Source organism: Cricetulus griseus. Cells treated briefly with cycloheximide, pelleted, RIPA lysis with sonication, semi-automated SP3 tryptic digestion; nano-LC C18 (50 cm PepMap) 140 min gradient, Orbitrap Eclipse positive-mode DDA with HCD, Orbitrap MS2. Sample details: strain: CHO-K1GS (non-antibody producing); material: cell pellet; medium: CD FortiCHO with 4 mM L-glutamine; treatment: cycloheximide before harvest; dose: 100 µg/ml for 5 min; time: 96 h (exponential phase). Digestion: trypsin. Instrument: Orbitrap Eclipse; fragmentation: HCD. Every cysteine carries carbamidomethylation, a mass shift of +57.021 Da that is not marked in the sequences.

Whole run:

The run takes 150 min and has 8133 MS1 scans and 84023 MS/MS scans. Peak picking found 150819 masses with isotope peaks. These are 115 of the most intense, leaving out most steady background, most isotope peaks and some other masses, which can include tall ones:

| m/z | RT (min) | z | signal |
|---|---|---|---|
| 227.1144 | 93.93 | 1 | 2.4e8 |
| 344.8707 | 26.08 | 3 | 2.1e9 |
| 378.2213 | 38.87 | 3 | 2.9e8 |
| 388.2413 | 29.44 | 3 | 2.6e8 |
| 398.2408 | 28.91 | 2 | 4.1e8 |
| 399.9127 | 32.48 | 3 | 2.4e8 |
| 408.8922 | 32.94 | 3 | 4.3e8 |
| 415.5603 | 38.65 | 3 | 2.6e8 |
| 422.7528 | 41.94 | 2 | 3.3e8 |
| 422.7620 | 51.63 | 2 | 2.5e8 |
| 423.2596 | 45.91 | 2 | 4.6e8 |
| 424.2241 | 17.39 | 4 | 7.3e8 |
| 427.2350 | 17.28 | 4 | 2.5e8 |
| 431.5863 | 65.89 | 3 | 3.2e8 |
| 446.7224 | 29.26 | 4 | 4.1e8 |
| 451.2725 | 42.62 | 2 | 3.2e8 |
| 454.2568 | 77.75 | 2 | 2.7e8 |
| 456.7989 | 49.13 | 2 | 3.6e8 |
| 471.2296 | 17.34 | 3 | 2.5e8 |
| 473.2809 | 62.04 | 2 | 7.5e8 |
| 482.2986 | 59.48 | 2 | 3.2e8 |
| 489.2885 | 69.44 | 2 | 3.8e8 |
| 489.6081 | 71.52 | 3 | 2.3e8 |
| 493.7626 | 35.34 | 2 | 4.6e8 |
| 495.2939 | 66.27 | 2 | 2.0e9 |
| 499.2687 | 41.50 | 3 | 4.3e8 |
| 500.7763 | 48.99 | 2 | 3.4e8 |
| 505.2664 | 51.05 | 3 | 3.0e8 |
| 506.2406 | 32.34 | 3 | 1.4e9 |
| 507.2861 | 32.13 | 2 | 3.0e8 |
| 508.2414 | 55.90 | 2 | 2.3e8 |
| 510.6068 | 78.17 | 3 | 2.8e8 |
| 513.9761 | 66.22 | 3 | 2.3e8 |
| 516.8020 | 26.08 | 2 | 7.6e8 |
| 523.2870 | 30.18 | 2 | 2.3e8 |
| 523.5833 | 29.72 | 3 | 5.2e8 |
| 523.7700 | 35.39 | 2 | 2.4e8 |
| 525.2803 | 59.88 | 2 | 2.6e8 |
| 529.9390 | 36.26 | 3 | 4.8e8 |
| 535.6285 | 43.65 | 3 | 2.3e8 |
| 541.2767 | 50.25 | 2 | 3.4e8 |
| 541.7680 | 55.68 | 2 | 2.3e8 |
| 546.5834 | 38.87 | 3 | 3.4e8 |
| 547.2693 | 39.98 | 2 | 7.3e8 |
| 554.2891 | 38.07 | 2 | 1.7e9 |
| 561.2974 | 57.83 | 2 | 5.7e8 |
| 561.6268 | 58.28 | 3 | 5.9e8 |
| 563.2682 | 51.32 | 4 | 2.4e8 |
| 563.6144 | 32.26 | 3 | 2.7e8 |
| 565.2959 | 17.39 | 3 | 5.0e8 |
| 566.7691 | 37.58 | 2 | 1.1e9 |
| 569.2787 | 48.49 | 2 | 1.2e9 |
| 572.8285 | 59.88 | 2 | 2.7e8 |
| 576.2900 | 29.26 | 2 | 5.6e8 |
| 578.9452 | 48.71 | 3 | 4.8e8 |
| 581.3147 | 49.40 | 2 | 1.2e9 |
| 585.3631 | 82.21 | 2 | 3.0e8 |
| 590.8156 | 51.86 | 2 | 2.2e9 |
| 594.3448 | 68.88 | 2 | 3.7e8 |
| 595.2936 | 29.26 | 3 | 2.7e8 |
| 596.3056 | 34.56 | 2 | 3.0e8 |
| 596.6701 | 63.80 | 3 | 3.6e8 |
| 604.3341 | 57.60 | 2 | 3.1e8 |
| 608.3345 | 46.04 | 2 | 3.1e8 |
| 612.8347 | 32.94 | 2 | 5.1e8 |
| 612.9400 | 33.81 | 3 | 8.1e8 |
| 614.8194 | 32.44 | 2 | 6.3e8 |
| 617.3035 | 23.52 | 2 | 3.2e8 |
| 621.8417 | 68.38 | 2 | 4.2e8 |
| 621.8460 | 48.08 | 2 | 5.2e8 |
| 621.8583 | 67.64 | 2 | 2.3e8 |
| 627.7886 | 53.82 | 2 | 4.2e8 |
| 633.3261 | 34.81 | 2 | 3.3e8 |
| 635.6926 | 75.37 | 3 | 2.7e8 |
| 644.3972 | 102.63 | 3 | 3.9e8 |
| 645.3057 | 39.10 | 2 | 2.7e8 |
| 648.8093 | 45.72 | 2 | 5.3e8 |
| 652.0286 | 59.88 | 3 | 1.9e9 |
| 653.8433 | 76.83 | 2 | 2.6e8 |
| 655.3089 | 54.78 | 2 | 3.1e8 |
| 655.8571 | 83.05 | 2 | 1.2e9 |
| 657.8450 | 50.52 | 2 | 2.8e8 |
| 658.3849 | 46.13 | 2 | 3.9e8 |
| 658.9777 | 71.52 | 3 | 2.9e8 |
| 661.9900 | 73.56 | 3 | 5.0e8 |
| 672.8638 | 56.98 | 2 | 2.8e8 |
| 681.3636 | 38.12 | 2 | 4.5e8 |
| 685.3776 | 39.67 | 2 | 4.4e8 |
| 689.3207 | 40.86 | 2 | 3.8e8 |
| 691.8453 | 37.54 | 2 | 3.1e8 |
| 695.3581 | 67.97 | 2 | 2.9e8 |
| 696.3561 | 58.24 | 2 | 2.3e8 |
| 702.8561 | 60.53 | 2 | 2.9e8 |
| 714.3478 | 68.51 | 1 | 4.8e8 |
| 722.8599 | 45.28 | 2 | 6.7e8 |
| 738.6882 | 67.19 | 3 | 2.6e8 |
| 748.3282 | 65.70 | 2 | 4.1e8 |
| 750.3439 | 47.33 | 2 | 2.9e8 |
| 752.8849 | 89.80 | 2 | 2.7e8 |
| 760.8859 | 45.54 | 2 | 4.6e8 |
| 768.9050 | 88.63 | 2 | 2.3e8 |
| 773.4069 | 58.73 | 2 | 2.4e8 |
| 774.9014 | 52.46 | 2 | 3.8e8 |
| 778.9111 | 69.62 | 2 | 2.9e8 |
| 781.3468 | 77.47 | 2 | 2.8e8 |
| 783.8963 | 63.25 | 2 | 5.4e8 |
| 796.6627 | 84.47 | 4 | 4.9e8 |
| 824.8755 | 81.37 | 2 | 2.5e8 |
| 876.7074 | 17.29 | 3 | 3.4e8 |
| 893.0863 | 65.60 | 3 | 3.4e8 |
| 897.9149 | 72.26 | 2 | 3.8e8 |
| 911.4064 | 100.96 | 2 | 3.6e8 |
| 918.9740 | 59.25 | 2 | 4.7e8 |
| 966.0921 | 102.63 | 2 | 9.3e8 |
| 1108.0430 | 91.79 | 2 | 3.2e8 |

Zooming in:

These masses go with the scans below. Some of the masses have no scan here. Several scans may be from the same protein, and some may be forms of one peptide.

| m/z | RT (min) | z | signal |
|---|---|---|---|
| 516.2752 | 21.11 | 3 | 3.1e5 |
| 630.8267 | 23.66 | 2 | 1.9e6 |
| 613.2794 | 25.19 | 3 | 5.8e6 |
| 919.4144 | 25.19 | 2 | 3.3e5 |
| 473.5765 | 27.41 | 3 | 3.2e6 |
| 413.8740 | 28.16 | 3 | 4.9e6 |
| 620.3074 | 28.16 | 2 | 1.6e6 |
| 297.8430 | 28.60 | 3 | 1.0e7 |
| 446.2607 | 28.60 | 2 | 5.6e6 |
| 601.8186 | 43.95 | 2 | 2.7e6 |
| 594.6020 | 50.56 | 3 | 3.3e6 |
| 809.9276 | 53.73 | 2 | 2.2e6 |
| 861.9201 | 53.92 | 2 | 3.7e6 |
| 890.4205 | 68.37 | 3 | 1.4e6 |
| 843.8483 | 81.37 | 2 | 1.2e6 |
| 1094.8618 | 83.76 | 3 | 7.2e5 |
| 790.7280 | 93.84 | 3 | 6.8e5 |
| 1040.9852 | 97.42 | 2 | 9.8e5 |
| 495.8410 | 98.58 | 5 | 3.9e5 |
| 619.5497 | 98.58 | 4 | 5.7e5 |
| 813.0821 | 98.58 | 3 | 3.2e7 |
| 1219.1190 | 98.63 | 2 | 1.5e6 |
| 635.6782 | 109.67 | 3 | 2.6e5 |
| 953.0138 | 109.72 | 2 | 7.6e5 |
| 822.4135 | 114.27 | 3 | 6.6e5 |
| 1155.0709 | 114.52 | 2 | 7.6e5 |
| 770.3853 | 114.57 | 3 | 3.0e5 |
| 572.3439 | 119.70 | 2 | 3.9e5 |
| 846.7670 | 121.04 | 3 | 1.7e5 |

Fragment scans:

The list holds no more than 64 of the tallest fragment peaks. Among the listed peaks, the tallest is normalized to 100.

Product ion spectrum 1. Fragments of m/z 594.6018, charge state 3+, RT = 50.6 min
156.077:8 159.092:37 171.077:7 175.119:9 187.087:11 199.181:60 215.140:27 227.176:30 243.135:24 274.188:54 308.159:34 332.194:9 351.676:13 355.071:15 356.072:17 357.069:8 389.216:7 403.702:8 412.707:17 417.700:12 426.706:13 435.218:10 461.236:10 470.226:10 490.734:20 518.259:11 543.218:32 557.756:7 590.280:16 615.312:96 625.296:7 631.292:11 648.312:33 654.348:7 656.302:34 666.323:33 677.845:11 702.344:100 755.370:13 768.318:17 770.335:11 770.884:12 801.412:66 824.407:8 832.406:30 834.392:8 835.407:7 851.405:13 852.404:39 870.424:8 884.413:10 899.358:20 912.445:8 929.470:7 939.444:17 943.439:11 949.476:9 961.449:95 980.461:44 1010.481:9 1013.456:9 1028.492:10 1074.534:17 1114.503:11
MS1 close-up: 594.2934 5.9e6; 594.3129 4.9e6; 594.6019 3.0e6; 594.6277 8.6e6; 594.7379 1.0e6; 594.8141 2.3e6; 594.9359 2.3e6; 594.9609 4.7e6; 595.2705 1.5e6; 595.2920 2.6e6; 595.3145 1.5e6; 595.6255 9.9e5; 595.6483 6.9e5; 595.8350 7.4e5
Possible sequences:
#1 LEYDFTEDGEHVEAK | 90%
Peak annotations:
m/z 884.413: y8
m/z 1013.456: y9
m/z 1114.503: y10
m/z 557.756: y10++
m/z 631.292: y11++
m/z 770.335: y13++
m/z 243.135: b2
m/z 215.140: a2
Likely also present: EALHGSAWQVSPEDVR (3+), giving y1 175.119, y2 274.188, y3 389.216, y4 518.259, y5 615.312, b7 666.323, y6 702.344, y7 801.412, b8 852.404, y8 929.470, b9 980.461

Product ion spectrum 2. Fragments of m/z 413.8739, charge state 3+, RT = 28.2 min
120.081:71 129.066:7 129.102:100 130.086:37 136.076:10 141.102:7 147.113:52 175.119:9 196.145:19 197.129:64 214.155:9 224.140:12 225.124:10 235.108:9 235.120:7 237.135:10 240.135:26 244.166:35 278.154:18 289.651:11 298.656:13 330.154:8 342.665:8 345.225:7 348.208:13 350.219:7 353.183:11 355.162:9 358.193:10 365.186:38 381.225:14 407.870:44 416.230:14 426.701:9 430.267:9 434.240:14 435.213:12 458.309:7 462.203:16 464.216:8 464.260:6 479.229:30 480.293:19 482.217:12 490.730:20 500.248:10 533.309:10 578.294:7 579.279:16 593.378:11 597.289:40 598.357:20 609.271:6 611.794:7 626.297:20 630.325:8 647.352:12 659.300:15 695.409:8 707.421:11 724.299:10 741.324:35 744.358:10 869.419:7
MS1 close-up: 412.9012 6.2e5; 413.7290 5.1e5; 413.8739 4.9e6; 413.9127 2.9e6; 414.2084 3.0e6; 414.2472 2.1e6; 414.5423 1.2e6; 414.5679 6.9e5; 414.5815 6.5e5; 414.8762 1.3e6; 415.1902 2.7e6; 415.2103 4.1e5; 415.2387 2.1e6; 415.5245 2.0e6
Possible sequences:
#1 QLEKDFNSMK | 99%
Peak annotations:
m/z 147.113: y1
m/z 278.154: y2
m/z 365.186: y3
m/z 479.229: y4
m/z 626.297: y5
m/z 741.324: y6
m/z 869.419: y7
m/z 435.213: y7++
m/z 129.102: y1-H2O
m/z 130.086: y1-NH3
m/z 462.203: y4-NH3
m/z 609.271: y5-NH3
m/z 724.299: y6-NH3
m/z 426.701: y7-NH3++
m/z 490.730: y8-H2O++
m/z 224.140: b2-H2O
m/z 225.124: b2-NH3
m/z 353.183: b3-H2O
m/z 597.289: b5-NH3
m/z 298.656: b5-H2O++
m/z 744.358: b6-NH3
m/z 214.155: a2
m/z 407.870: precursor-H2O+++
m/z 120.081: F immonium

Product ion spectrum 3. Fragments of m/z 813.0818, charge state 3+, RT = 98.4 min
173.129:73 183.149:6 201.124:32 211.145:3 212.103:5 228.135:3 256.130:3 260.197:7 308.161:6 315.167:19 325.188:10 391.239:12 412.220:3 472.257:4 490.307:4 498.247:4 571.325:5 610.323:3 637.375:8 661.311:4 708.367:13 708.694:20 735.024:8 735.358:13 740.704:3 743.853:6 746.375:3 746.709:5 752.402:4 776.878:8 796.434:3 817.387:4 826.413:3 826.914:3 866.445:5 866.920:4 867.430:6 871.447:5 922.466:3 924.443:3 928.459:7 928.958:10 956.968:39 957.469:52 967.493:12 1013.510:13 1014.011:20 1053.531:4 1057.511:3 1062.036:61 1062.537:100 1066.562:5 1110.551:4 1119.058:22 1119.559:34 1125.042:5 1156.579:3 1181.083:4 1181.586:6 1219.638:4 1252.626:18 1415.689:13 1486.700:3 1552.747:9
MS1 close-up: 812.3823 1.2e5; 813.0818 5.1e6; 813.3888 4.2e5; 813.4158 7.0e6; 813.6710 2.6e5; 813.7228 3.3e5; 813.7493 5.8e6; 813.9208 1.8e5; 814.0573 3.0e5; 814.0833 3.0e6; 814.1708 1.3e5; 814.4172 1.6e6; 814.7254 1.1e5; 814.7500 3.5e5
Possible sequences:
#1 SINPLGGFVHYGEVTNDFVMLK | 99%
Peak annotations:
m/z 260.197: y2
m/z 391.239: y3
m/z 490.307: y4
m/z 637.375: y5
m/z 752.402: y6
m/z 866.445: y7
m/z 967.493: y8
m/z 1066.562: y9
m/z 1252.626: y11
m/z 1415.689: y12
m/z 1552.747: y13
m/z 776.878: y13++
m/z 826.413: y14++
m/z 928.459: y16++
m/z 956.968: y17++
m/z 1013.510: y18++
m/z 1062.036: y19++
m/z 1119.058: y20++
m/z 746.375: y20+++
m/z 201.124: b2
m/z 315.167: b3
m/z 412.220: b4
m/z 1053.531: y19-NH3++
m/z 1110.551: y20-NH3++
m/z 173.129: a2
m/z 183.149: int PL-CO
m/z 211.145: int PL
m/z 212.103: int NP
m/z 228.135: int IN
m/z 325.188: int INP
m/z 472.257: int PLGGF
m/z 571.325: int PLGGFV
m/z 746.709: y20+++ 13C
m/z 826.914: y14++ 13C
m/z 928.958: y16++ 13C
m/z 957.469: y17++ 13C
m/z 1014.011: y18++ 13C
m/z 1062.537: y19++ 13C
m/z 1119.559: y20++ 13C

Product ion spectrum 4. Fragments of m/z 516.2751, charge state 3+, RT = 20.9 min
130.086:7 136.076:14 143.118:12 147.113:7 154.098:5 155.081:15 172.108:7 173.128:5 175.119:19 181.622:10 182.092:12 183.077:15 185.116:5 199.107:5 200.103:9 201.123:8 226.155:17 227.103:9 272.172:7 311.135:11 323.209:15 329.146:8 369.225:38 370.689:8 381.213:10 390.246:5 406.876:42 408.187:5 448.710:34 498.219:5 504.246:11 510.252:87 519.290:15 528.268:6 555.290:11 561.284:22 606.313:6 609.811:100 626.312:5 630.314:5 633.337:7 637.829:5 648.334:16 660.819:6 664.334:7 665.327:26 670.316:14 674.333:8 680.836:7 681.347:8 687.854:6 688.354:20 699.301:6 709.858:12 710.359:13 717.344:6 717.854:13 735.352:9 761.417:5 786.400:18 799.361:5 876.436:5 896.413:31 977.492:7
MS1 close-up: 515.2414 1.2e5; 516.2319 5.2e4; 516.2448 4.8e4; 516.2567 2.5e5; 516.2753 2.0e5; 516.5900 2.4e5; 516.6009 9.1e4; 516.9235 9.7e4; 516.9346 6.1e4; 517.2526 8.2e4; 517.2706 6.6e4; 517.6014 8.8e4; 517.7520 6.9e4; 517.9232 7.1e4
Possible sequences:
#1 KGPSTVTDLEESKR | 90%
Peak annotations:
m/z 175.119: y1
m/z 390.246: y3
m/z 519.290: y4
m/z 648.334: y5
m/z 761.417: y6
m/z 381.213: y6++
m/z 876.436: y7
m/z 977.492: y8
m/z 681.347: y12++
m/z 709.858: y13++
m/z 786.400: b8
m/z 630.314: y5-H2O
m/z 710.359: y13++ 13C
Likely also present: QAEPPKPEDGEPPR (3+), giving b2 200.103, y2 272.172, b3 329.146, y3 369.225, y5 555.290, y6 670.316, y7 799.361, y8 896.413

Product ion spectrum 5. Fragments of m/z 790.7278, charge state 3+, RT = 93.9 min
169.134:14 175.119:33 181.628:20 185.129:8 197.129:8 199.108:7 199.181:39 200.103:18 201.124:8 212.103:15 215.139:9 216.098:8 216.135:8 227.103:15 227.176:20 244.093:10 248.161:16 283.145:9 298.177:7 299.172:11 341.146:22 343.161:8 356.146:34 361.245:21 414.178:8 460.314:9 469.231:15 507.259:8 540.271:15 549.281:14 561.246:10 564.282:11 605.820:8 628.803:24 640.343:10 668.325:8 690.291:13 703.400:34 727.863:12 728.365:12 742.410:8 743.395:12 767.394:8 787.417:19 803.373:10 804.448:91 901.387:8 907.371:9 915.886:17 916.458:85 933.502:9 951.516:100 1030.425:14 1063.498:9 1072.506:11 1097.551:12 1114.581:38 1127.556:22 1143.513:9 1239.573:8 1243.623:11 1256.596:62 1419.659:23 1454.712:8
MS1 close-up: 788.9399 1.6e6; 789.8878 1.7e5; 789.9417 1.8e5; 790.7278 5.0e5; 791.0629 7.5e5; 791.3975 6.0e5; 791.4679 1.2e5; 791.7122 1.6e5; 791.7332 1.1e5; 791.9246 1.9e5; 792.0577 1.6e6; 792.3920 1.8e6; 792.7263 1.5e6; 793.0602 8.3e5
Possible sequences: none found

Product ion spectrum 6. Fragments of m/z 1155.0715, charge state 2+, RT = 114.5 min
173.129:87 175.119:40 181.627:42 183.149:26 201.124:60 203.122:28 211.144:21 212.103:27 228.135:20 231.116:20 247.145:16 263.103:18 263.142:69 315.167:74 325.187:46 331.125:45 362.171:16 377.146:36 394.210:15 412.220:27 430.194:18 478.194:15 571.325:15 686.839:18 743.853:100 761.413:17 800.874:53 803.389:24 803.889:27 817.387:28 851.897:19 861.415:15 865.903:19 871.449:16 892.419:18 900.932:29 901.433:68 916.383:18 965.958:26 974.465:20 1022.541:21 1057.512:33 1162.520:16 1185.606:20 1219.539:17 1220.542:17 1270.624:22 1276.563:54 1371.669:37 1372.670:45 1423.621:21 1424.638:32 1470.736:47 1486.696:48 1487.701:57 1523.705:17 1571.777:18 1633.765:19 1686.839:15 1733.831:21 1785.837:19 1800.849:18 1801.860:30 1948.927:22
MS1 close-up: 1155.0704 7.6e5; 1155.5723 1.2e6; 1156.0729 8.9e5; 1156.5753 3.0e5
Against scan 3, the neutral mass is about 128.10 Da lighter. Recurring here: scan 3's b2, b3 and b4. Shifted by that mass: that scan's y3 to 263.142 (y2 here).
Possible sequences:
#1 SINPLGGFVHYGEVTNDFVML | 99%
Peak annotations:
m/z 263.142: y2
m/z 201.124: b2
m/z 315.167: b3
m/z 412.220: b4
m/z 1022.541: b10
m/z 1185.606: b11
m/z 1371.669: b13
m/z 1470.736: b14
m/z 1571.777: b15
m/z 1800.849: b17
m/z 900.932: b17++
m/z 974.465: b18++
m/z 394.210: b4-H2O
m/z 892.419: b17-NH3++
m/z 965.958: b18-NH3++
m/z 173.129: a2
m/z 228.135: int LGG
m/z 325.187: int INP
m/z 331.125: int TND
m/z 362.171: int DFV
m/z 377.146: int NDF
m/z 430.194: int VTND
m/z 478.194: int TNDF
m/z 571.325: int PLGGFV
m/z 1372.670: b13 13C
m/z 1801.860: b17 13C

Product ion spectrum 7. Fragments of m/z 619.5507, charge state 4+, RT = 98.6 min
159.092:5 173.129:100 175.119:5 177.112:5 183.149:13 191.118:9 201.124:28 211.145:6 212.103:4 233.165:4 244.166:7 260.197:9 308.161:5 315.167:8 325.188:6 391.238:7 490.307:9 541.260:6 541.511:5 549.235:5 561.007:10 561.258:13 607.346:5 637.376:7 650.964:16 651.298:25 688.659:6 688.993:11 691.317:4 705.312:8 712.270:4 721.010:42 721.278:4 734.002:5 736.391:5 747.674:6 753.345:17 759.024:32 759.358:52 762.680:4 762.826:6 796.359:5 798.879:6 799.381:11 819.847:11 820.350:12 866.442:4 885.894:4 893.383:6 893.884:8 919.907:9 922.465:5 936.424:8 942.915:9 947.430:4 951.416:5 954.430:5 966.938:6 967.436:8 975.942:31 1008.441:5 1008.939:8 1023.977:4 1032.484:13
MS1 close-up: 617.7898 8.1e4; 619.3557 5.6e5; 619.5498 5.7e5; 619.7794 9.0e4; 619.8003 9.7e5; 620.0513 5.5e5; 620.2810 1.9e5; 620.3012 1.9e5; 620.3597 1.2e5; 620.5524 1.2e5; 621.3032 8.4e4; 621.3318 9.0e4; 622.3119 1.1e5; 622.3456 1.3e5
Against scan 3, this peptide measures about 37.95 Da heavier. Recurring here: scan 3's b2, b3, y2, y3, y4, y5 and y7. Shifted by that mass, divided by the ion's charge: scan 3's y16++ to 947.430, y17++ to 975.942, y18++ to 1032.484, y20+++ to 759.024.
Possible sequences:
#1 SINPLGGFVHYGEVTNDFVMLK with a potassium ion in place of a proton (+37.956 Da); the site is not settled | 90%
Peak annotations:
m/z 260.197: y2
m/z 391.238: y3
m/z 490.307: y4
m/z 637.376: y5
m/z 866.442: y7
m/z 947.430: y16++
m/z 975.942: y17++
m/z 650.964: y17+++
m/z 1032.484: y18++
m/z 688.659: y18+++
m/z 721.010: y19+++
m/z 759.024: y20+++
m/z 201.124: b2
m/z 315.167: b3
m/z 705.312: b13++
m/z 919.907: b17++
m/z 966.938: y17-H2O++
m/z 967.436: y17-NH3++
m/z 1023.977: y18-NH3++
m/z 796.359: b15-H2O++
m/z 173.129: a2
m/z 183.149: int PL-CO
m/z 211.145: int PL
m/z 212.103: int NP
m/z 325.188: int INP
m/z 651.298: y17+++ 13C
m/z 688.993: y18+++ 13C
m/z 759.358: y20+++ 13C

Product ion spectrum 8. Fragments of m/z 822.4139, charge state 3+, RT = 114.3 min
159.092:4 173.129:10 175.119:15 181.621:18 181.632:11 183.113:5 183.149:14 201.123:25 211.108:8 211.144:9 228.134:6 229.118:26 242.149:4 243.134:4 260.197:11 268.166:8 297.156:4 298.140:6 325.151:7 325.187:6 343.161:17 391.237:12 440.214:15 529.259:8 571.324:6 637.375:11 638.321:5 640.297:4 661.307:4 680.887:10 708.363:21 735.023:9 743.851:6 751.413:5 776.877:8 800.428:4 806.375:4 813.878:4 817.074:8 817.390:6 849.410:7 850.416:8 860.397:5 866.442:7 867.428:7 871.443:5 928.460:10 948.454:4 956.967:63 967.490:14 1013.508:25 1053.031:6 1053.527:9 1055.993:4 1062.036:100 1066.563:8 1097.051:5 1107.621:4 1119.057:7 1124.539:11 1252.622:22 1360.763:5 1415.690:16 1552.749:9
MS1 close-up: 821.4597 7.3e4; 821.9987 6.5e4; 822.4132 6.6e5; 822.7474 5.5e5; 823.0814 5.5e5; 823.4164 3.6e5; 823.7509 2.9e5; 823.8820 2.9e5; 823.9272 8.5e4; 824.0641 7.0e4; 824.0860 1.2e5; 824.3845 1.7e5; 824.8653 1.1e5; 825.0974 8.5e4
Possible sequences:
#1 S[Formyl]INPLGGFVHYGEVTNDFVMLK | 45%
#2 [Formyl]-SINPLGGFVHYGEVTNDFVMLK | 40%
Peak annotations (best match):
m/z 260.197: y2
m/z 391.237: y3
m/z 637.375: y5
m/z 866.442: y7
m/z 967.490: y8
m/z 1066.563: y9
m/z 1252.622: y11
m/z 1415.690: y12
m/z 1552.749: y13
m/z 776.877: y13++
m/z 928.460: y16++
m/z 956.967: y17++
m/z 1013.508: y18++
m/z 1062.036: y19++
m/z 708.363: y19+++
m/z 1119.057: y20++
m/z 229.118: b2
m/z 343.161: b3
m/z 440.214: b4
m/z 849.410: y7-NH3
m/z 948.454: y17-NH3++
m/z 1053.031: y19-H2O++
m/z 1053.527: y19-NH3++
m/z 211.108: b2-H2O
m/z 325.151: b3-H2O
m/z 201.123: a2
m/z 183.149: int PL-CO
m/z 211.144: int PL
m/z 228.134: int IN
m/z 268.166: int PLG
m/z 325.187: int INP
m/z 571.324: int PLGGFV

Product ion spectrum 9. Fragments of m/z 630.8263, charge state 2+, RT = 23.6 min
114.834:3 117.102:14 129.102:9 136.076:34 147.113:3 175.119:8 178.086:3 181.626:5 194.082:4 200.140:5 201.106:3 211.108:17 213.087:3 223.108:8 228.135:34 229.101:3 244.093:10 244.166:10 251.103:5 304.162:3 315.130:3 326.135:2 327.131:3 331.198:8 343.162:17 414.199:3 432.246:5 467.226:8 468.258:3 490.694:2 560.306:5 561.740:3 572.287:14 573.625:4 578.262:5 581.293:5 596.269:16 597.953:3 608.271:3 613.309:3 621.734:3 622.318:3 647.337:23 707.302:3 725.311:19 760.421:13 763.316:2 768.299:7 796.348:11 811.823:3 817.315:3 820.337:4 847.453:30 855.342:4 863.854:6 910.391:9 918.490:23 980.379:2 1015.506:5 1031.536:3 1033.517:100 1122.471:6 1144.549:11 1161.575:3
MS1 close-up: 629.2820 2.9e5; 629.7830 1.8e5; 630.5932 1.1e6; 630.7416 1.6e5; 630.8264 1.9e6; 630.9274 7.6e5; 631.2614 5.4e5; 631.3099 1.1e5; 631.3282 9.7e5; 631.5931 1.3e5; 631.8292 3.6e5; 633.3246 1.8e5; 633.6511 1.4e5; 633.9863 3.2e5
Possible sequences:
#1 VQDASLSQTSPK | 99%
Peak annotations:
m/z 147.113: y1
m/z 244.166: y2
m/z 331.198: y3
m/z 432.246: y4
m/z 560.306: y5
m/z 647.337: y6
m/z 760.421: y7
m/z 847.453: y8
m/z 918.490: y9
m/z 1033.517: y10
m/z 1161.575: y11
m/z 581.293: y11++
m/z 228.135: b2
m/z 343.162: b3
m/z 414.199: b4
m/z 129.102: y1-H2O
m/z 1015.506: y10-H2O
m/z 1144.549: y11-NH3
m/z 572.287: y11-H2O++
m/z 211.108: b2-NH3
m/z 326.135: b3-NH3
m/z 200.140: a2
m/z 622.318: precursor-NH3++
m/z 244.093: int QD
m/z 315.130: int QDA
Likely also present: YSNKDCPDNAEEYER (3+), giving y1 175.119, b2 251.103, y2 304.162, y3 467.226, y4 596.269, b5 608.271, y5 725.311, b6 768.299, y6 796.348, y7 910.391, b8 980.379, y9 1122.471

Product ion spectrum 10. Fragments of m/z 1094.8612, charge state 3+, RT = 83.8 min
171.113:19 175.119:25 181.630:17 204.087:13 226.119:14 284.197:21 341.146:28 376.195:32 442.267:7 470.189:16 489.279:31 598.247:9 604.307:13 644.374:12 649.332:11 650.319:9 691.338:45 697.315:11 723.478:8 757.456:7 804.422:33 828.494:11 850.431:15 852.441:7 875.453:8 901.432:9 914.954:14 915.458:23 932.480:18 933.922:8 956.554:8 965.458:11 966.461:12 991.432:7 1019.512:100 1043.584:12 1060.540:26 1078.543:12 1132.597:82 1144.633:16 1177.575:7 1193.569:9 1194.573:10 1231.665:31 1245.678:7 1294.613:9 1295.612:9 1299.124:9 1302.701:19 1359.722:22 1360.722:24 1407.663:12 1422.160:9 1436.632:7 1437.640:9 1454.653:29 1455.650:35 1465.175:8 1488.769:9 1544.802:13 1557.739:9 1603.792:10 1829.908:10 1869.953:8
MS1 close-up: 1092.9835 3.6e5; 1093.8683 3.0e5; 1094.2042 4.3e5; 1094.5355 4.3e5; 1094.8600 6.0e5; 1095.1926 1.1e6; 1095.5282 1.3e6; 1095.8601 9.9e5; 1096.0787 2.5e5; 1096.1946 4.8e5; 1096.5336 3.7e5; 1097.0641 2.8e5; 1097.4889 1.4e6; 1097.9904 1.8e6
Possible sequences:
#1 KYETQSLDLDTCPQDEGAVISQISDISNR | 90%
Peak annotations:
m/z 175.119: y1
m/z 376.195: y3
m/z 489.279: y4
m/z 604.307: y5
m/z 691.338: y6
m/z 804.422: y7
m/z 932.480: y8
m/z 1019.512: y9
m/z 1132.597: y10
m/z 1231.665: y11
m/z 1302.701: y12
m/z 1359.722: y13
m/z 1488.769: y14
m/z 1603.792: y15
m/z 914.954: y17++
m/z 650.319: b5
m/z 850.431: b7
m/z 965.458: b8
m/z 1078.543: b9
m/z 1193.569: b10
m/z 1294.613: b11
m/z 1454.653: b12
m/z 915.458: y8-NH3
m/z 1060.540: b9-H2O
m/z 1436.632: b12-H2O
m/z 226.119: int PQ
m/z 341.146: int PQD
m/z 470.189: int PQDE
m/z 598.247: int PQDEGA
m/z 966.461: b8 13C
m/z 1194.573: b10 13C
m/z 1295.612: b11 13C
m/z 1360.722: y13 13C
m/z 1437.640: b12-H2O 13C
m/z 1455.650: b12 13C
Likely also present: AVLASMDNENMHTPDIGGQGTTSQAIQDIIR (3+), giving b2 171.113, b3 284.197, b5 442.267, y5 644.374, y6 757.456, y7 828.494, y8 956.554, y9 1043.584, y10 1144.633, y11 1245.678, y15 1544.802

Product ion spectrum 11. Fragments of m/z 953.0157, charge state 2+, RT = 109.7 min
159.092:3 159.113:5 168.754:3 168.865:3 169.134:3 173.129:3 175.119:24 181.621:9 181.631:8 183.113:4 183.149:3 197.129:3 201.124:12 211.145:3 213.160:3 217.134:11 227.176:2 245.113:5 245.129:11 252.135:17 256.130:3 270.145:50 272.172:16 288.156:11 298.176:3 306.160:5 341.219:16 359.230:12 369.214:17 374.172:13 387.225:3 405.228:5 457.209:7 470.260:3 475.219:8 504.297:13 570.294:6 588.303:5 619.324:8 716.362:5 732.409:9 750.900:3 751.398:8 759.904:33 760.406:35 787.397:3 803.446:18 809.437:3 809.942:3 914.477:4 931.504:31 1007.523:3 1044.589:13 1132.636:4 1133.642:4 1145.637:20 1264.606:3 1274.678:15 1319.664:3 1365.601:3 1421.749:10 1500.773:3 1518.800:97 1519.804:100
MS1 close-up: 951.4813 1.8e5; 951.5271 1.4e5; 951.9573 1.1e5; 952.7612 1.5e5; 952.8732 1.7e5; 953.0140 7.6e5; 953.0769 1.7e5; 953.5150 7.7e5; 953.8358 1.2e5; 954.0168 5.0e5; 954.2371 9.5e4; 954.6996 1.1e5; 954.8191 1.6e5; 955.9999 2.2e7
Possible sequences:
#1 LSSVPFETIQALDVVMR | 99%
Peak annotations:
m/z 175.119: y1
m/z 306.160: y2
m/z 405.228: y3
m/z 504.297: y4
m/z 619.324: y5
m/z 732.409: y6
m/z 803.446: y7
m/z 931.504: y8
m/z 1044.589: y9
m/z 1145.637: y10
m/z 1274.678: y11
m/z 1421.749: y12
m/z 1518.800: y13
m/z 759.904: y13++
m/z 809.437: y14++
m/z 201.124: b2
m/z 288.156: b3
m/z 387.225: b4
m/z 914.477: y8-NH3
m/z 750.900: y13-H2O++
m/z 751.398: y13-NH3++
m/z 183.113: b2-H2O
m/z 270.145: b3-H2O
m/z 369.214: b4-H2O
m/z 173.129: a2
m/z 359.230: a4
m/z 169.134: int VP-CO
m/z 197.129: int VP
m/z 217.134: int PF-CO
m/z 245.129: int PF
m/z 374.172: int PFE
m/z 475.219: int PFET
m/z 588.303: int PFETI
m/z 716.362: int PFETIQ
m/z 760.406: y13++ 13C
m/z 809.942: y14++ 13C
m/z 1519.804: y13 13C

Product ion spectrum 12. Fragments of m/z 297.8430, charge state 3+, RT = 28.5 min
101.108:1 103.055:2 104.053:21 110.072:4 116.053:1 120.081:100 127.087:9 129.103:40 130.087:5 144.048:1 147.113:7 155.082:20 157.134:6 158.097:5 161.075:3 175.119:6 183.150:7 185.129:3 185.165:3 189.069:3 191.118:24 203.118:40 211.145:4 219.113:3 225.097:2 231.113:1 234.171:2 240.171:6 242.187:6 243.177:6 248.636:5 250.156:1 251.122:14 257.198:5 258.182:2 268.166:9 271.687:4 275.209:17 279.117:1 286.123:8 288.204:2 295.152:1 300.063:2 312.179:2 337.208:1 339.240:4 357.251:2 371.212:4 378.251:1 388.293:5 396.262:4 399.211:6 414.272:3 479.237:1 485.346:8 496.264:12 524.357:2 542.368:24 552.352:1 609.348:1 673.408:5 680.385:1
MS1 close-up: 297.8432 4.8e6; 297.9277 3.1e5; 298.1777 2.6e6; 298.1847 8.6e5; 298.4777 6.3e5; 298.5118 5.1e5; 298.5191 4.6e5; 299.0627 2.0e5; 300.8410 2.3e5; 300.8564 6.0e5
Possible sequences:
#1 AFMGPLKK | 99%
Peak annotations:
m/z 147.113: y1
m/z 275.209: y2
m/z 388.293: y3
m/z 485.346: y4
m/z 243.177: y4++
m/z 542.368: y5
m/z 271.687: y5++
m/z 673.408: y6
m/z 337.208: y6++
m/z 219.113: b2
m/z 129.103: y1-H2O
m/z 130.087: y1-NH3
m/z 257.198: y2-H2O
m/z 258.182: y2-NH3
m/z 191.118: a2
m/z 127.087: int GP-CO
m/z 155.082: int GP
m/z 161.075: int MG-CO
m/z 183.150: int PL-CO
m/z 189.069: int MG
m/z 211.145: int PL
m/z 242.187: int LK
m/z 251.122: int FM-CO
m/z 268.166: int GPL
m/z 279.117: int FM
m/z 286.123: int MGP
m/z 339.240: int PLK
m/z 396.262: int GPLK
m/z 101.108: K immonium
m/z 104.053: M immonium
m/z 120.081: F immonium
Likely also present: VLALPSHR (3+), giving y1 175.119, y2 312.179, y3 399.211, y4 496.264, y5 609.348, y6 680.385

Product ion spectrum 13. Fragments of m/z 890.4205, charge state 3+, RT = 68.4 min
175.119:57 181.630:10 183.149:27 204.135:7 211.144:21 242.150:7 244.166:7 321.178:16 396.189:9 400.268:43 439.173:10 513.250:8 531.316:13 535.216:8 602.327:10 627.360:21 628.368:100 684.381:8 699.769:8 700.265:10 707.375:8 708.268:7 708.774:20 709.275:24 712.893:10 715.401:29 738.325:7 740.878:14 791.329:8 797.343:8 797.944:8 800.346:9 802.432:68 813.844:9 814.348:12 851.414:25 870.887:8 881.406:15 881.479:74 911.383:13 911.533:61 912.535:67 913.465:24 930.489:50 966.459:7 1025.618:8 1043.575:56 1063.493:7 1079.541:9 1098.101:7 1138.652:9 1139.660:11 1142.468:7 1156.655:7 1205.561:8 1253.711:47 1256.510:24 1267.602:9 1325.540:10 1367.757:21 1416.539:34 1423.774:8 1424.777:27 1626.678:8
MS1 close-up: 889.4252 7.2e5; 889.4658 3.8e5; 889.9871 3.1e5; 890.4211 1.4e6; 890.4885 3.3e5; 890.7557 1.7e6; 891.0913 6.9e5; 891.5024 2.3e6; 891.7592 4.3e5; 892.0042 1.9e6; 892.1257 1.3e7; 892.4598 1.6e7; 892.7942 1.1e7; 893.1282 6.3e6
Possible sequences:
#1 WDHPNFNSSGNCPILQSSPPLSSK | 99%
Peak annotations:
m/z 321.178: y3
m/z 531.316: y5
m/z 628.368: y6
m/z 715.401: y7
m/z 802.432: y8
m/z 930.489: y9
m/z 1043.575: y10
m/z 1156.655: y11
m/z 1253.711: y12
m/z 627.360: y12++
m/z 707.375: y13++
m/z 439.173: b3
m/z 797.343: b6
m/z 911.383: b7
m/z 1142.468: b10
m/z 1256.510: b11
m/z 1416.539: b12
m/z 708.774: b12++
m/z 1626.678: b14
m/z 813.844: b14++
m/z 913.465: y9-NH3
m/z 1138.652: y11-H2O
m/z 699.769: b12-H2O++
m/z 700.265: b12-NH3++
m/z 183.149: int PI-CO
m/z 211.144: int PI
m/z 242.150: int LQ
m/z 709.275: b12++ 13C
m/z 814.348: b14++ 13C
m/z 1139.660: y11-H2O 13C

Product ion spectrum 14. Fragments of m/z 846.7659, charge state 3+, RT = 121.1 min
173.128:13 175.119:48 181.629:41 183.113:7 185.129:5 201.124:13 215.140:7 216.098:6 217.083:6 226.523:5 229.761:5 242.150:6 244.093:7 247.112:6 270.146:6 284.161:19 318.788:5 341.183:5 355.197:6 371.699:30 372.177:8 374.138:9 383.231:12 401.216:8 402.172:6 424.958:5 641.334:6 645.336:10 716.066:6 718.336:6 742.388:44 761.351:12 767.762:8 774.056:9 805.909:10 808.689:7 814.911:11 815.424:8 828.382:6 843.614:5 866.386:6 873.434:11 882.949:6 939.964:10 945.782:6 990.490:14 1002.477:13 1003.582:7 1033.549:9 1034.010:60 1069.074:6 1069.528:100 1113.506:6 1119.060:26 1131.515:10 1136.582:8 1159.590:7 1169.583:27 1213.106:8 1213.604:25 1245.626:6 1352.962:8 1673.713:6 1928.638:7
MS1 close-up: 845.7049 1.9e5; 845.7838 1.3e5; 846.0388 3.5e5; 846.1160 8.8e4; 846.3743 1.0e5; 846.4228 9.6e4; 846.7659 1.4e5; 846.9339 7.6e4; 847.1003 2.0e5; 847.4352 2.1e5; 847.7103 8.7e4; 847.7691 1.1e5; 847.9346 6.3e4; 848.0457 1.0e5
Possible sequences:
#1 LSTVASTDILATVLEEMPPFPER and a sodium ion in place of a proton (+21.982 Da), position not fixed by the fragments | 90%
Peak annotations:
m/z 175.119: y1
m/z 401.216: y3
m/z 645.336: y5
m/z 742.388: y6
m/z 371.699: y6++
m/z 873.434: y7
m/z 1002.477: y8
m/z 1131.515: y9
m/z 939.964: y16++
m/z 990.490: y17++
m/z 1034.010: y18++
m/z 1069.528: y19++
m/z 1119.060: y20++
m/z 1169.583: y21++
m/z 1213.106: y22++
m/z 201.124: b2
m/z 1113.506: y9-H2O
m/z 805.909: y14-H2O++
m/z 183.113: b2-H2O
m/z 284.161: b3-H2O
m/z 383.231: b4-H2O
m/z 173.128: a2
m/z 185.129: int LA
m/z 372.177: int LEE

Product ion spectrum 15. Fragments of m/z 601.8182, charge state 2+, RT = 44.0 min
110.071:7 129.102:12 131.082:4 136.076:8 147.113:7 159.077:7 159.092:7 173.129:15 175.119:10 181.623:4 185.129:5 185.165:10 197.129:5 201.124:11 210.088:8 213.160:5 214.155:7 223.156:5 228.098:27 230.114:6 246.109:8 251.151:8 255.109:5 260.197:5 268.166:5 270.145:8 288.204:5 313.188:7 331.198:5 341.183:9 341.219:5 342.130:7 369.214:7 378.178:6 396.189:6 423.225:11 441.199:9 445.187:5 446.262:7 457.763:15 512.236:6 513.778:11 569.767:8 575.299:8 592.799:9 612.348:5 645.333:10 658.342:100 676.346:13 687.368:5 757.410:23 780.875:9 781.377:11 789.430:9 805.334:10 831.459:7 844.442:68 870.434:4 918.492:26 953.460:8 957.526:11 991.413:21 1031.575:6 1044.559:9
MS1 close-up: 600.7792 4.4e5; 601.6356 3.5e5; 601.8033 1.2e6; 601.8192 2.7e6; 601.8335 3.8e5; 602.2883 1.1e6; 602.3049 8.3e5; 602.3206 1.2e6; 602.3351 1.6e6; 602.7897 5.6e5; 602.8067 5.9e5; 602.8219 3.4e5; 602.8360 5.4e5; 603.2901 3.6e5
Possible sequences:
#1 ASSLSVPDEVAK | 99%
Peak annotations:
m/z 147.113: y1
m/z 446.262: y4
m/z 658.342: y6
m/z 757.410: y7
m/z 844.442: y8
m/z 957.526: y9
m/z 1044.559: y10
m/z 159.077: b2
m/z 246.109: b3
m/z 129.102: y1-H2O
m/z 201.124: y2-NH3
m/z 513.778: y10-H2O++
m/z 228.098: b3-H2O
m/z 341.183: b4-H2O
m/z 131.082: a2
m/z 197.129: int VP
m/z 342.130: int PDE
m/z 441.199: int VPDE
m/z 512.236: int PDEVA

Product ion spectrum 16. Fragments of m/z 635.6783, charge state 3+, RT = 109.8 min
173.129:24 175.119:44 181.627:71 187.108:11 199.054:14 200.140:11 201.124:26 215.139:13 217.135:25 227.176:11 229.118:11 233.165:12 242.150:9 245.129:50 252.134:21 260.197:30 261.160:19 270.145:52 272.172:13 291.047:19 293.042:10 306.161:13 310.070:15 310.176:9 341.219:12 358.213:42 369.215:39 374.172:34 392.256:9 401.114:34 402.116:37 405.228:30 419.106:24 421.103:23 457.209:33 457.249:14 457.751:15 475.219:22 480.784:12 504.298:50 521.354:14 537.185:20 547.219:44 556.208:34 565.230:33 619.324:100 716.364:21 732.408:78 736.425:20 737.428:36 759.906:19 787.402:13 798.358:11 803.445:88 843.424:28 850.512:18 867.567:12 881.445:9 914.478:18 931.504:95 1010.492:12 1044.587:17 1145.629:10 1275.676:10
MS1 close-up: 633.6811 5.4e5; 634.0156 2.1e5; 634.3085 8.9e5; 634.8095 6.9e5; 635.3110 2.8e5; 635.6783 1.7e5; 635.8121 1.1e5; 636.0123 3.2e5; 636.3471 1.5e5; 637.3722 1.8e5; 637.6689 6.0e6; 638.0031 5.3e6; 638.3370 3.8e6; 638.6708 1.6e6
The same neutral mass as scan 11, in a different charge state and at about the same time. The peaks in common include scan 11's y4, y5, y6, y7, y8, y9, y10 and y13++.
Possible sequences:
#1 LSSVPFETIQALDVVMR | 99%
Peak annotations:
m/z 175.119: y1
m/z 306.161: y2
m/z 405.228: y3
m/z 504.298: y4
m/z 619.324: y5
m/z 732.408: y6
m/z 803.445: y7
m/z 931.504: y8
m/z 1044.587: y9
m/z 1145.629: y10
m/z 759.906: y13++
m/z 201.124: b2
m/z 914.478: y8-NH3
m/z 457.249: y8-H2O++
m/z 270.145: b3-H2O
m/z 369.215: b4-H2O
m/z 843.424: b8-H2O
m/z 173.129: a2
m/z 187.108: int SV
m/z 215.139: int TI
m/z 217.135: int PF-CO
m/z 229.118: int LD
m/z 242.150: int IQ
m/z 245.129: int PF
m/z 374.172: int PFE
m/z 475.219: int PFET
m/z 716.364: int PFETIQ
m/z 457.751: y8-H2O++ 13C

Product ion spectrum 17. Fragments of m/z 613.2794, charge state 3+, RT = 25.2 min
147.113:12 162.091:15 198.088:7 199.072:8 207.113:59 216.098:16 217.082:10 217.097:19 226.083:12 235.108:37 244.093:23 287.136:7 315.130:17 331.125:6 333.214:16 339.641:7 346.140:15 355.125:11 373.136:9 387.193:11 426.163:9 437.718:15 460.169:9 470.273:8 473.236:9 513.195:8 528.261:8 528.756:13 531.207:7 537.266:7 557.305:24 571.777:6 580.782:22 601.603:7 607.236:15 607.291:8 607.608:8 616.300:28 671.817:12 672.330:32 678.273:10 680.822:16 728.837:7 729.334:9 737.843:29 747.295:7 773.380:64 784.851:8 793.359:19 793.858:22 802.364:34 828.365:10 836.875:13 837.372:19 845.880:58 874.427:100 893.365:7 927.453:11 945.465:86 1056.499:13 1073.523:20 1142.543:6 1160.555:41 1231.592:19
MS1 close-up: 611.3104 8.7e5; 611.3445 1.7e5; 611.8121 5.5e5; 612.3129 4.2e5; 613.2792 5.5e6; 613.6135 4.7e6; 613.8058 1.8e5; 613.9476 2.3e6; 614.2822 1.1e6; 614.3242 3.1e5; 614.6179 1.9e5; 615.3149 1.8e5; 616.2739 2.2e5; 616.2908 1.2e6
Possible sequences:
#1 FSENEASQATTDSHSVK | 99%
Peak annotations:
m/z 147.113: y1
m/z 333.214: y3
m/z 470.273: y4
m/z 557.305: y5
m/z 672.330: y6
m/z 773.380: y7
m/z 387.193: y7++
m/z 874.427: y8
m/z 437.718: y8++
m/z 945.465: y9
m/z 473.236: y9++
m/z 1073.523: y10
m/z 537.266: y10++
m/z 1160.555: y11
m/z 580.782: y11++
m/z 1231.592: y12
m/z 616.300: y12++
m/z 680.822: y13++
m/z 737.843: y14++
m/z 802.364: y15++
m/z 845.880: y16++
m/z 235.108: b2
m/z 607.236: b5
m/z 678.273: b6
m/z 893.365: b8
m/z 927.453: y9-H2O
m/z 1056.499: y10-NH3
m/z 528.261: y10-H2O++
m/z 528.756: y10-NH3++
m/z 1142.543: y11-H2O
m/z 571.777: y11-H2O++
m/z 607.291: y12-H2O++
m/z 671.817: y13-H2O++
m/z 728.837: y14-H2O++
m/z 729.334: y14-NH3++
m/z 793.359: y15-H2O++
m/z 793.858: y15-NH3++
m/z 836.875: y16-H2O++
m/z 217.097: b2-H2O
m/z 346.140: b3-H2O
m/z 747.295: b7-H2O
m/z 207.113: a2
m/z 607.608: precursor-NH3+++
m/z 198.088: int SQ-H2O
m/z 199.072: int SE-H2O
m/z 216.098: int SQ
m/z 217.082: int SE
m/z 226.083: int EN-H2O
m/z 244.093: int EN
m/z 287.136: int ASQ
m/z 315.130: int NEA
m/z 331.125: int SEN
m/z 355.125: int ENE-H2O
m/z 373.136: int ENE
m/z 460.169: int SENE
m/z 837.372: y16-H2O++ 13C

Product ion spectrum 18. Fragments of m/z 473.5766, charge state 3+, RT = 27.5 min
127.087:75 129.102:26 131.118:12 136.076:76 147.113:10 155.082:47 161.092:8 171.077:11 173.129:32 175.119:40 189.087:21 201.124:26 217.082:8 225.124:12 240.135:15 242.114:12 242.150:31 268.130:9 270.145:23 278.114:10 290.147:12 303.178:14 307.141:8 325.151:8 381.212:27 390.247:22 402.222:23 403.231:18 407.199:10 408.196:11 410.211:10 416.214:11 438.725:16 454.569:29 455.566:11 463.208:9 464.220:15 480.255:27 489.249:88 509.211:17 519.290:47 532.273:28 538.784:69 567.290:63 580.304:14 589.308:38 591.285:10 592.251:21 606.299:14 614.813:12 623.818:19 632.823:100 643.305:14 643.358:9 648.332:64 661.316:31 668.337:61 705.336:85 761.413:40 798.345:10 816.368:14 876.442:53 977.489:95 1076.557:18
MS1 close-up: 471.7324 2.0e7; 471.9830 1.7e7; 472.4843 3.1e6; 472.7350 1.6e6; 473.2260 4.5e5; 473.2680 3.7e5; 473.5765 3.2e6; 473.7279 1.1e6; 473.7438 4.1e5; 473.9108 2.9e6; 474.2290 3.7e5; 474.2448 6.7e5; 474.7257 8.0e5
Against scan 4, this peptide measures about 128.10 Da lighter. Shared peaks include scan 4's y1, y3, y4, y5, y6, y6++, y7 and y8.
Possible sequences:
#1 GPSTVTDLEESKR | 99%
Peak annotations:
m/z 175.119: y1
m/z 390.247: y3
m/z 519.290: y4
m/z 648.332: y5
m/z 761.413: y6
m/z 381.212: y6++
m/z 876.442: y7
m/z 438.725: y7++
m/z 977.489: y8
m/z 489.249: y8++
m/z 1076.557: y9
m/z 538.784: y9++
m/z 589.308: y10++
m/z 632.823: y11++
m/z 454.569: y12+++
m/z 155.082: b2
m/z 242.114: b3
m/z 580.304: y10-H2O++
m/z 623.818: y11-H2O++
m/z 325.151: b4-H2O
m/z 127.087: a2
m/z 161.092: int ST-CO
m/z 171.077: int ST-H2O
m/z 173.129: int TV-CO
m/z 189.087: int ST
m/z 201.124: int TV
m/z 217.082: int TD

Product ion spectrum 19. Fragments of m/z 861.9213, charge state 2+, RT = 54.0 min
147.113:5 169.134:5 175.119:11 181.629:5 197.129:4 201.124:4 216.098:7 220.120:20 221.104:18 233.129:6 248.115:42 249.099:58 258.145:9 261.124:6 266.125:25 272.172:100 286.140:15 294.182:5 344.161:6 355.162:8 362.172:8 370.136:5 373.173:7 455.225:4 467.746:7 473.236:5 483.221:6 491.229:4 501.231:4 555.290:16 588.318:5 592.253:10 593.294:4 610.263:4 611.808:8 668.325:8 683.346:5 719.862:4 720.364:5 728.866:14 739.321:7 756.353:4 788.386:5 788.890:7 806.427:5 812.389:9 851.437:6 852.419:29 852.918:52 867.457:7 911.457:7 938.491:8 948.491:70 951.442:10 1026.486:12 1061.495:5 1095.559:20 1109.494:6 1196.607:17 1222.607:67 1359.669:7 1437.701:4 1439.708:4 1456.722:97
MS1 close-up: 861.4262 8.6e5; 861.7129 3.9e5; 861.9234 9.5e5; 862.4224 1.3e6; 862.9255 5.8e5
Possible sequences:
#1 DGISQPVDVEQPADPR | 99%
Peak annotations:
m/z 175.119: y1
m/z 272.172: y2
m/z 555.290: y5
m/z 683.346: y6
m/z 1026.486: y9
m/z 1222.607: y11
m/z 611.808: y11++
m/z 1437.701: y13
m/z 286.140: b3
m/z 373.173: b4
m/z 501.231: b5
m/z 355.162: b4-H2O
m/z 483.221: b5-H2O
m/z 258.145: a3
m/z 473.236: a5
m/z 852.918: precursor-H2O++
m/z 668.325: int PVDVEQ

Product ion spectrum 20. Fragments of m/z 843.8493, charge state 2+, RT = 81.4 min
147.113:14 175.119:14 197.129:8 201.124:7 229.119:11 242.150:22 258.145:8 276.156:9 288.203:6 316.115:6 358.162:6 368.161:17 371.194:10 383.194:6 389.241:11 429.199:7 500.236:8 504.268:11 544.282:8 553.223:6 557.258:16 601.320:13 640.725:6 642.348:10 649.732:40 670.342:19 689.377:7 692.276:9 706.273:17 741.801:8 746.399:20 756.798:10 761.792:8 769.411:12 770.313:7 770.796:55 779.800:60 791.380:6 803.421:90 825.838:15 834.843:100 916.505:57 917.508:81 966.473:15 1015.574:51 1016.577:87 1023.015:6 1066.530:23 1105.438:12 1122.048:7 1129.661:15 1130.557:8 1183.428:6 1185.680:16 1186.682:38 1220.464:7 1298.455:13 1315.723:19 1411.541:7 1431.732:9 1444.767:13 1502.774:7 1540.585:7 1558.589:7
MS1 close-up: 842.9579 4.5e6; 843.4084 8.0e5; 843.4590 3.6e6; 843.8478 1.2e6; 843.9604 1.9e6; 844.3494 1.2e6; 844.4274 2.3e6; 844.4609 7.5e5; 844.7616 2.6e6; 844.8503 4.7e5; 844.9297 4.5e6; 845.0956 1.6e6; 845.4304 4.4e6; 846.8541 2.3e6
Possible sequences: none found

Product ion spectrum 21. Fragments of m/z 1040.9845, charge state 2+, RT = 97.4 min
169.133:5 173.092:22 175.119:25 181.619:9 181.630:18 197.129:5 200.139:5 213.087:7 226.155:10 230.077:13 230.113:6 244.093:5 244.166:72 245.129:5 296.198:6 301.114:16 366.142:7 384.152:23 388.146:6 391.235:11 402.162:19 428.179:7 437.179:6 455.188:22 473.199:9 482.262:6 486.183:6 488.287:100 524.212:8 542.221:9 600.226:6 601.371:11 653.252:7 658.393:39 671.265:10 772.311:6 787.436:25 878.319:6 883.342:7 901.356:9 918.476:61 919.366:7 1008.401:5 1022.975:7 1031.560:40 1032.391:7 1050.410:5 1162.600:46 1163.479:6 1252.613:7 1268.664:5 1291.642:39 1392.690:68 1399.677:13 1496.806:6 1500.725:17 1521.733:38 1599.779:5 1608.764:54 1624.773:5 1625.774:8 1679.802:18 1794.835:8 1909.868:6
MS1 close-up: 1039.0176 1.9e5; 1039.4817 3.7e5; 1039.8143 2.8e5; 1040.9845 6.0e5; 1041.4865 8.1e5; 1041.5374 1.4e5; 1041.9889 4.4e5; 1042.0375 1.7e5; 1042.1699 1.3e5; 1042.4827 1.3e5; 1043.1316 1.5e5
Possible sequences:
#1 TAGGDASETEMIMEGLPFPK | 99%
Peak annotations:
m/z 244.166: y2
m/z 391.235: y3
m/z 488.287: y4
m/z 601.371: y5
m/z 658.393: y6
m/z 787.436: y7
m/z 918.476: y8
m/z 1031.560: y9
m/z 1162.600: y10
m/z 1291.642: y11
m/z 1392.690: y12
m/z 1521.733: y13
m/z 1608.764: y14
m/z 1679.802: y15
m/z 1794.835: y16
m/z 173.092: b2
m/z 230.113: b3
m/z 402.162: b5
m/z 473.199: b6
m/z 919.366: b10
m/z 1050.410: b11
m/z 1163.479: b12
m/z 226.155: y2-H2O
m/z 384.152: b5-H2O
m/z 455.188: b6-H2O
m/z 542.221: b7-H2O
m/z 671.265: b8-H2O
m/z 772.311: b9-H2O
m/z 901.356: b10-H2O
m/z 1032.391: b11-H2O
m/z 230.077: int GGD
m/z 244.093: int GDA
m/z 245.129: int PF
m/z 301.114: int AGGD
Likely also present: VADPVVTFCETVVETSSLK (2+), giving b5 482.262, y11 1252.613, y12 1399.677, y13 1500.725

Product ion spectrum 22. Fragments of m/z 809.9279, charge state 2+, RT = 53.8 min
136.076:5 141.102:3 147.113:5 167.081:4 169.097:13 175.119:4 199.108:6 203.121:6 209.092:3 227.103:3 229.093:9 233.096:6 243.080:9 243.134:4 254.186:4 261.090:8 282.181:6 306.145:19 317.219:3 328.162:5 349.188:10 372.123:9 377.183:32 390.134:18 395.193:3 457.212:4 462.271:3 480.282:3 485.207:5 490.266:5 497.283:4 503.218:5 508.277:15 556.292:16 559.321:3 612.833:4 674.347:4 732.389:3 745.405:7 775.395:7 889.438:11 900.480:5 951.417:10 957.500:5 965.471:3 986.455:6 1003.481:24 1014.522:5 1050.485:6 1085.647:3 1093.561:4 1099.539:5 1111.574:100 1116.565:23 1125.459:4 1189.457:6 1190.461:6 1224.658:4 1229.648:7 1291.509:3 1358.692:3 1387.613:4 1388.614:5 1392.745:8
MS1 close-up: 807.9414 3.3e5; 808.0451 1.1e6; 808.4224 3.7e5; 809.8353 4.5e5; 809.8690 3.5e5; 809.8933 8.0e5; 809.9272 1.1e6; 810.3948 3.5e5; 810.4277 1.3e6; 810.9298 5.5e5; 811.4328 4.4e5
Possible sequences:
#1 EPPALPGGPAGGTGELAK | 99%
Peak annotations:
m/z 147.113: y1
m/z 732.389: y8
m/z 900.480: y10
m/z 957.500: y11
m/z 1014.522: y12
m/z 1111.574: y13
m/z 556.292: y13++
m/z 1224.658: y14
m/z 612.833: y14++
m/z 1392.745: y16
m/z 745.405: y17++
m/z 227.103: b2
m/z 395.193: b4
m/z 508.277: b5
m/z 1093.561: y13-H2O
m/z 209.092: b2-H2O
m/z 306.145: b3-H2O
m/z 377.183: b4-H2O
m/z 490.266: b5-H2O
m/z 199.108: a2
m/z 480.282: a5
m/z 141.102: int PA-CO
m/z 169.097: int PA
m/z 243.134: int EL
m/z 282.181: int PAL

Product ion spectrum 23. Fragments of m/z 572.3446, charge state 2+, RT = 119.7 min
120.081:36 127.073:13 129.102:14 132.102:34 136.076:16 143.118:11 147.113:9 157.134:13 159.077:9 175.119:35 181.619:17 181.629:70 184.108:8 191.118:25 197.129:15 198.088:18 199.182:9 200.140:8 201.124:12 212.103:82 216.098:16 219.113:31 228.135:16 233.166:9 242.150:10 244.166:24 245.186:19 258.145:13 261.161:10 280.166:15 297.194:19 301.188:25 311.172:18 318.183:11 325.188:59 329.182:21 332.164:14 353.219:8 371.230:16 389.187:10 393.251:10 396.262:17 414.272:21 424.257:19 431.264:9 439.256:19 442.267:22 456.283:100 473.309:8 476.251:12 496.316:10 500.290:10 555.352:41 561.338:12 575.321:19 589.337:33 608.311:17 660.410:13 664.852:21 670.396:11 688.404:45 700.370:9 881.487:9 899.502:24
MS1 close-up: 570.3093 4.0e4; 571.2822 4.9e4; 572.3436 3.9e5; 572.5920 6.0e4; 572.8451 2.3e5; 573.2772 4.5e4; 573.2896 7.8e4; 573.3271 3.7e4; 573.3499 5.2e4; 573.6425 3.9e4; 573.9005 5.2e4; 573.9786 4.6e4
Possible sequences:
#1 ASGLLFVPNIL | 99%
Peak annotations:
m/z 132.102: y1
m/z 245.186: y2
m/z 456.283: y4
m/z 555.352: y5
m/z 159.077: b2
m/z 216.098: b3
m/z 329.182: b4
m/z 442.267: b5
m/z 589.337: b6
m/z 688.404: b7
m/z 899.502: b9
m/z 439.256: y4-NH3
m/z 198.088: b3-H2O
m/z 311.172: b4-H2O
m/z 424.257: b5-H2O
m/z 670.396: b7-H2O
m/z 881.487: b9-H2O
m/z 301.188: a4
m/z 414.272: a5
m/z 561.338: a6
m/z 660.410: a7
m/z 258.145: int SGL
m/z 325.188: int PNI
m/z 371.230: int SGLL
m/z 431.264: int GLLF
m/z 120.081: F immonium

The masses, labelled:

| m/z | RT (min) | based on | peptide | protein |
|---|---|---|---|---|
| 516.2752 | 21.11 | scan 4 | KGPSTVTDLEESKR | Ap2a2 |
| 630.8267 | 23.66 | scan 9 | VQDASLSQTSPK | Tacc1 |
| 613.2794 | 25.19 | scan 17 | FSENEASQATTDSHSVK | Tacc1 |
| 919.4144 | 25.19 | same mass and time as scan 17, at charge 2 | FSENEASQATTDSHSVK | Tacc1 |
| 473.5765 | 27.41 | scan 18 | GPSTVTDLEESKR | Ap2a2 |
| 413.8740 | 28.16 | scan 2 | QLEKDFNSMK | Rpl3 |
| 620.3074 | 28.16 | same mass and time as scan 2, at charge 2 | QLEKDFNSMK | Rpl3 |
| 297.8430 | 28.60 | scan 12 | AFMGPLKK | Rpl3 |
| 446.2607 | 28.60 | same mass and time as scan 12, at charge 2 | AFMGPLKK | Rpl3 |
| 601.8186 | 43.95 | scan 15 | ASSLSVPDEVAK | Tacc1 |
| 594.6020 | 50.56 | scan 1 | LEYDFTEDGEHVEAK | Tacc1 |
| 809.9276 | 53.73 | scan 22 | EPPALPGGPAGGTGELAK | Endog |
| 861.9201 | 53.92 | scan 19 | DGISQPVDVEQPADPR | Tacc1 |
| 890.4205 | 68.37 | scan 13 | WDHPNFNSSGNCPILQSSPPLSSK | Tacc1 |
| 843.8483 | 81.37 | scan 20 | not assigned | - |
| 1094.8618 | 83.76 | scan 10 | KYETQSLDLDTCPQDEGAVISQISDISNR | Tacc1 |
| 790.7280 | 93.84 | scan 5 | not assigned | - |
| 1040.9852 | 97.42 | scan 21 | TAGGDASETEMIMEGLPFPK | Tacc1 |
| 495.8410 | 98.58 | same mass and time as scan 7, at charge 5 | SINPLGGFVHYGEVTNDFVMLK with a potassium ion in place of a proton (+37.956 Da); the site is not settled | Rpl3 |
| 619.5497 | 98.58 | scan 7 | SINPLGGFVHYGEVTNDFVMLK with a potassium ion in place of a proton (+37.956 Da) (unlocalised) | Rpl3 |
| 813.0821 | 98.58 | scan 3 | SINPLGGFVHYGEVTNDFVMLK | Rpl3 |
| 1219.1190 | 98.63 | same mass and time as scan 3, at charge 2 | SINPLGGFVHYGEVTNDFVMLK | Rpl3 |
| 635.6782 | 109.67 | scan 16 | LSSVPFETIQALDVVMR | Ago2 |
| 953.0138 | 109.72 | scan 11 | LSSVPFETIQALDVVMR | Ago2 |
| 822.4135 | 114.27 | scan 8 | S[Formyl]INPLGGFVHYGEVTNDFVMLK (site uncertain) | Rpl3 |
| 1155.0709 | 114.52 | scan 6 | SINPLGGFVHYGEVTNDFVML | Rpl3 |
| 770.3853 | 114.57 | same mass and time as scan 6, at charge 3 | SINPLGGFVHYGEVTNDFVML | Rpl3 |
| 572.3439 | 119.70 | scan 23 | ASGLLFVPNIL | Endog |
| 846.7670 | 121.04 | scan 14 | LSTVASTDILATVLEEMPPFPER with a sodium ion in place of a proton (+21.982 Da) (unlocalised) | Ap2a2 |

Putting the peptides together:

- Scans 1, 9, 10, 13, 15, 17, 19 and 21: 8 peptides of Transforming, acidic coiled-coil containing protein 1 (Tacc1, A0A8C2LAP1). These scans cover residues 118-134, 238-269, 317-331, 349-376, 382-405 and 464-492 of its 769 residues.
- Scans 2, 3, 6, 7, 8 and 12: 4 peptides of Large ribosomal subunit protein uL3 (Rpl3, A0A8C2MUL9). These scans cover residues 146-155, 314-335 and 388-395 of its 404 residues.
- Scans 4, 14 and 18: 3 peptides of AP-2 complex subunit alpha (Ap2a2, A0A9J7JKZ4). These scans cover residues 586-608 and 620-633 of its 939 residues.
- Scans 22 and 23: 2 peptides of Endonuclease (Endog, A0A8C2N0M0). These scans cover residues 46-63 and 270-280 of its 294 residues.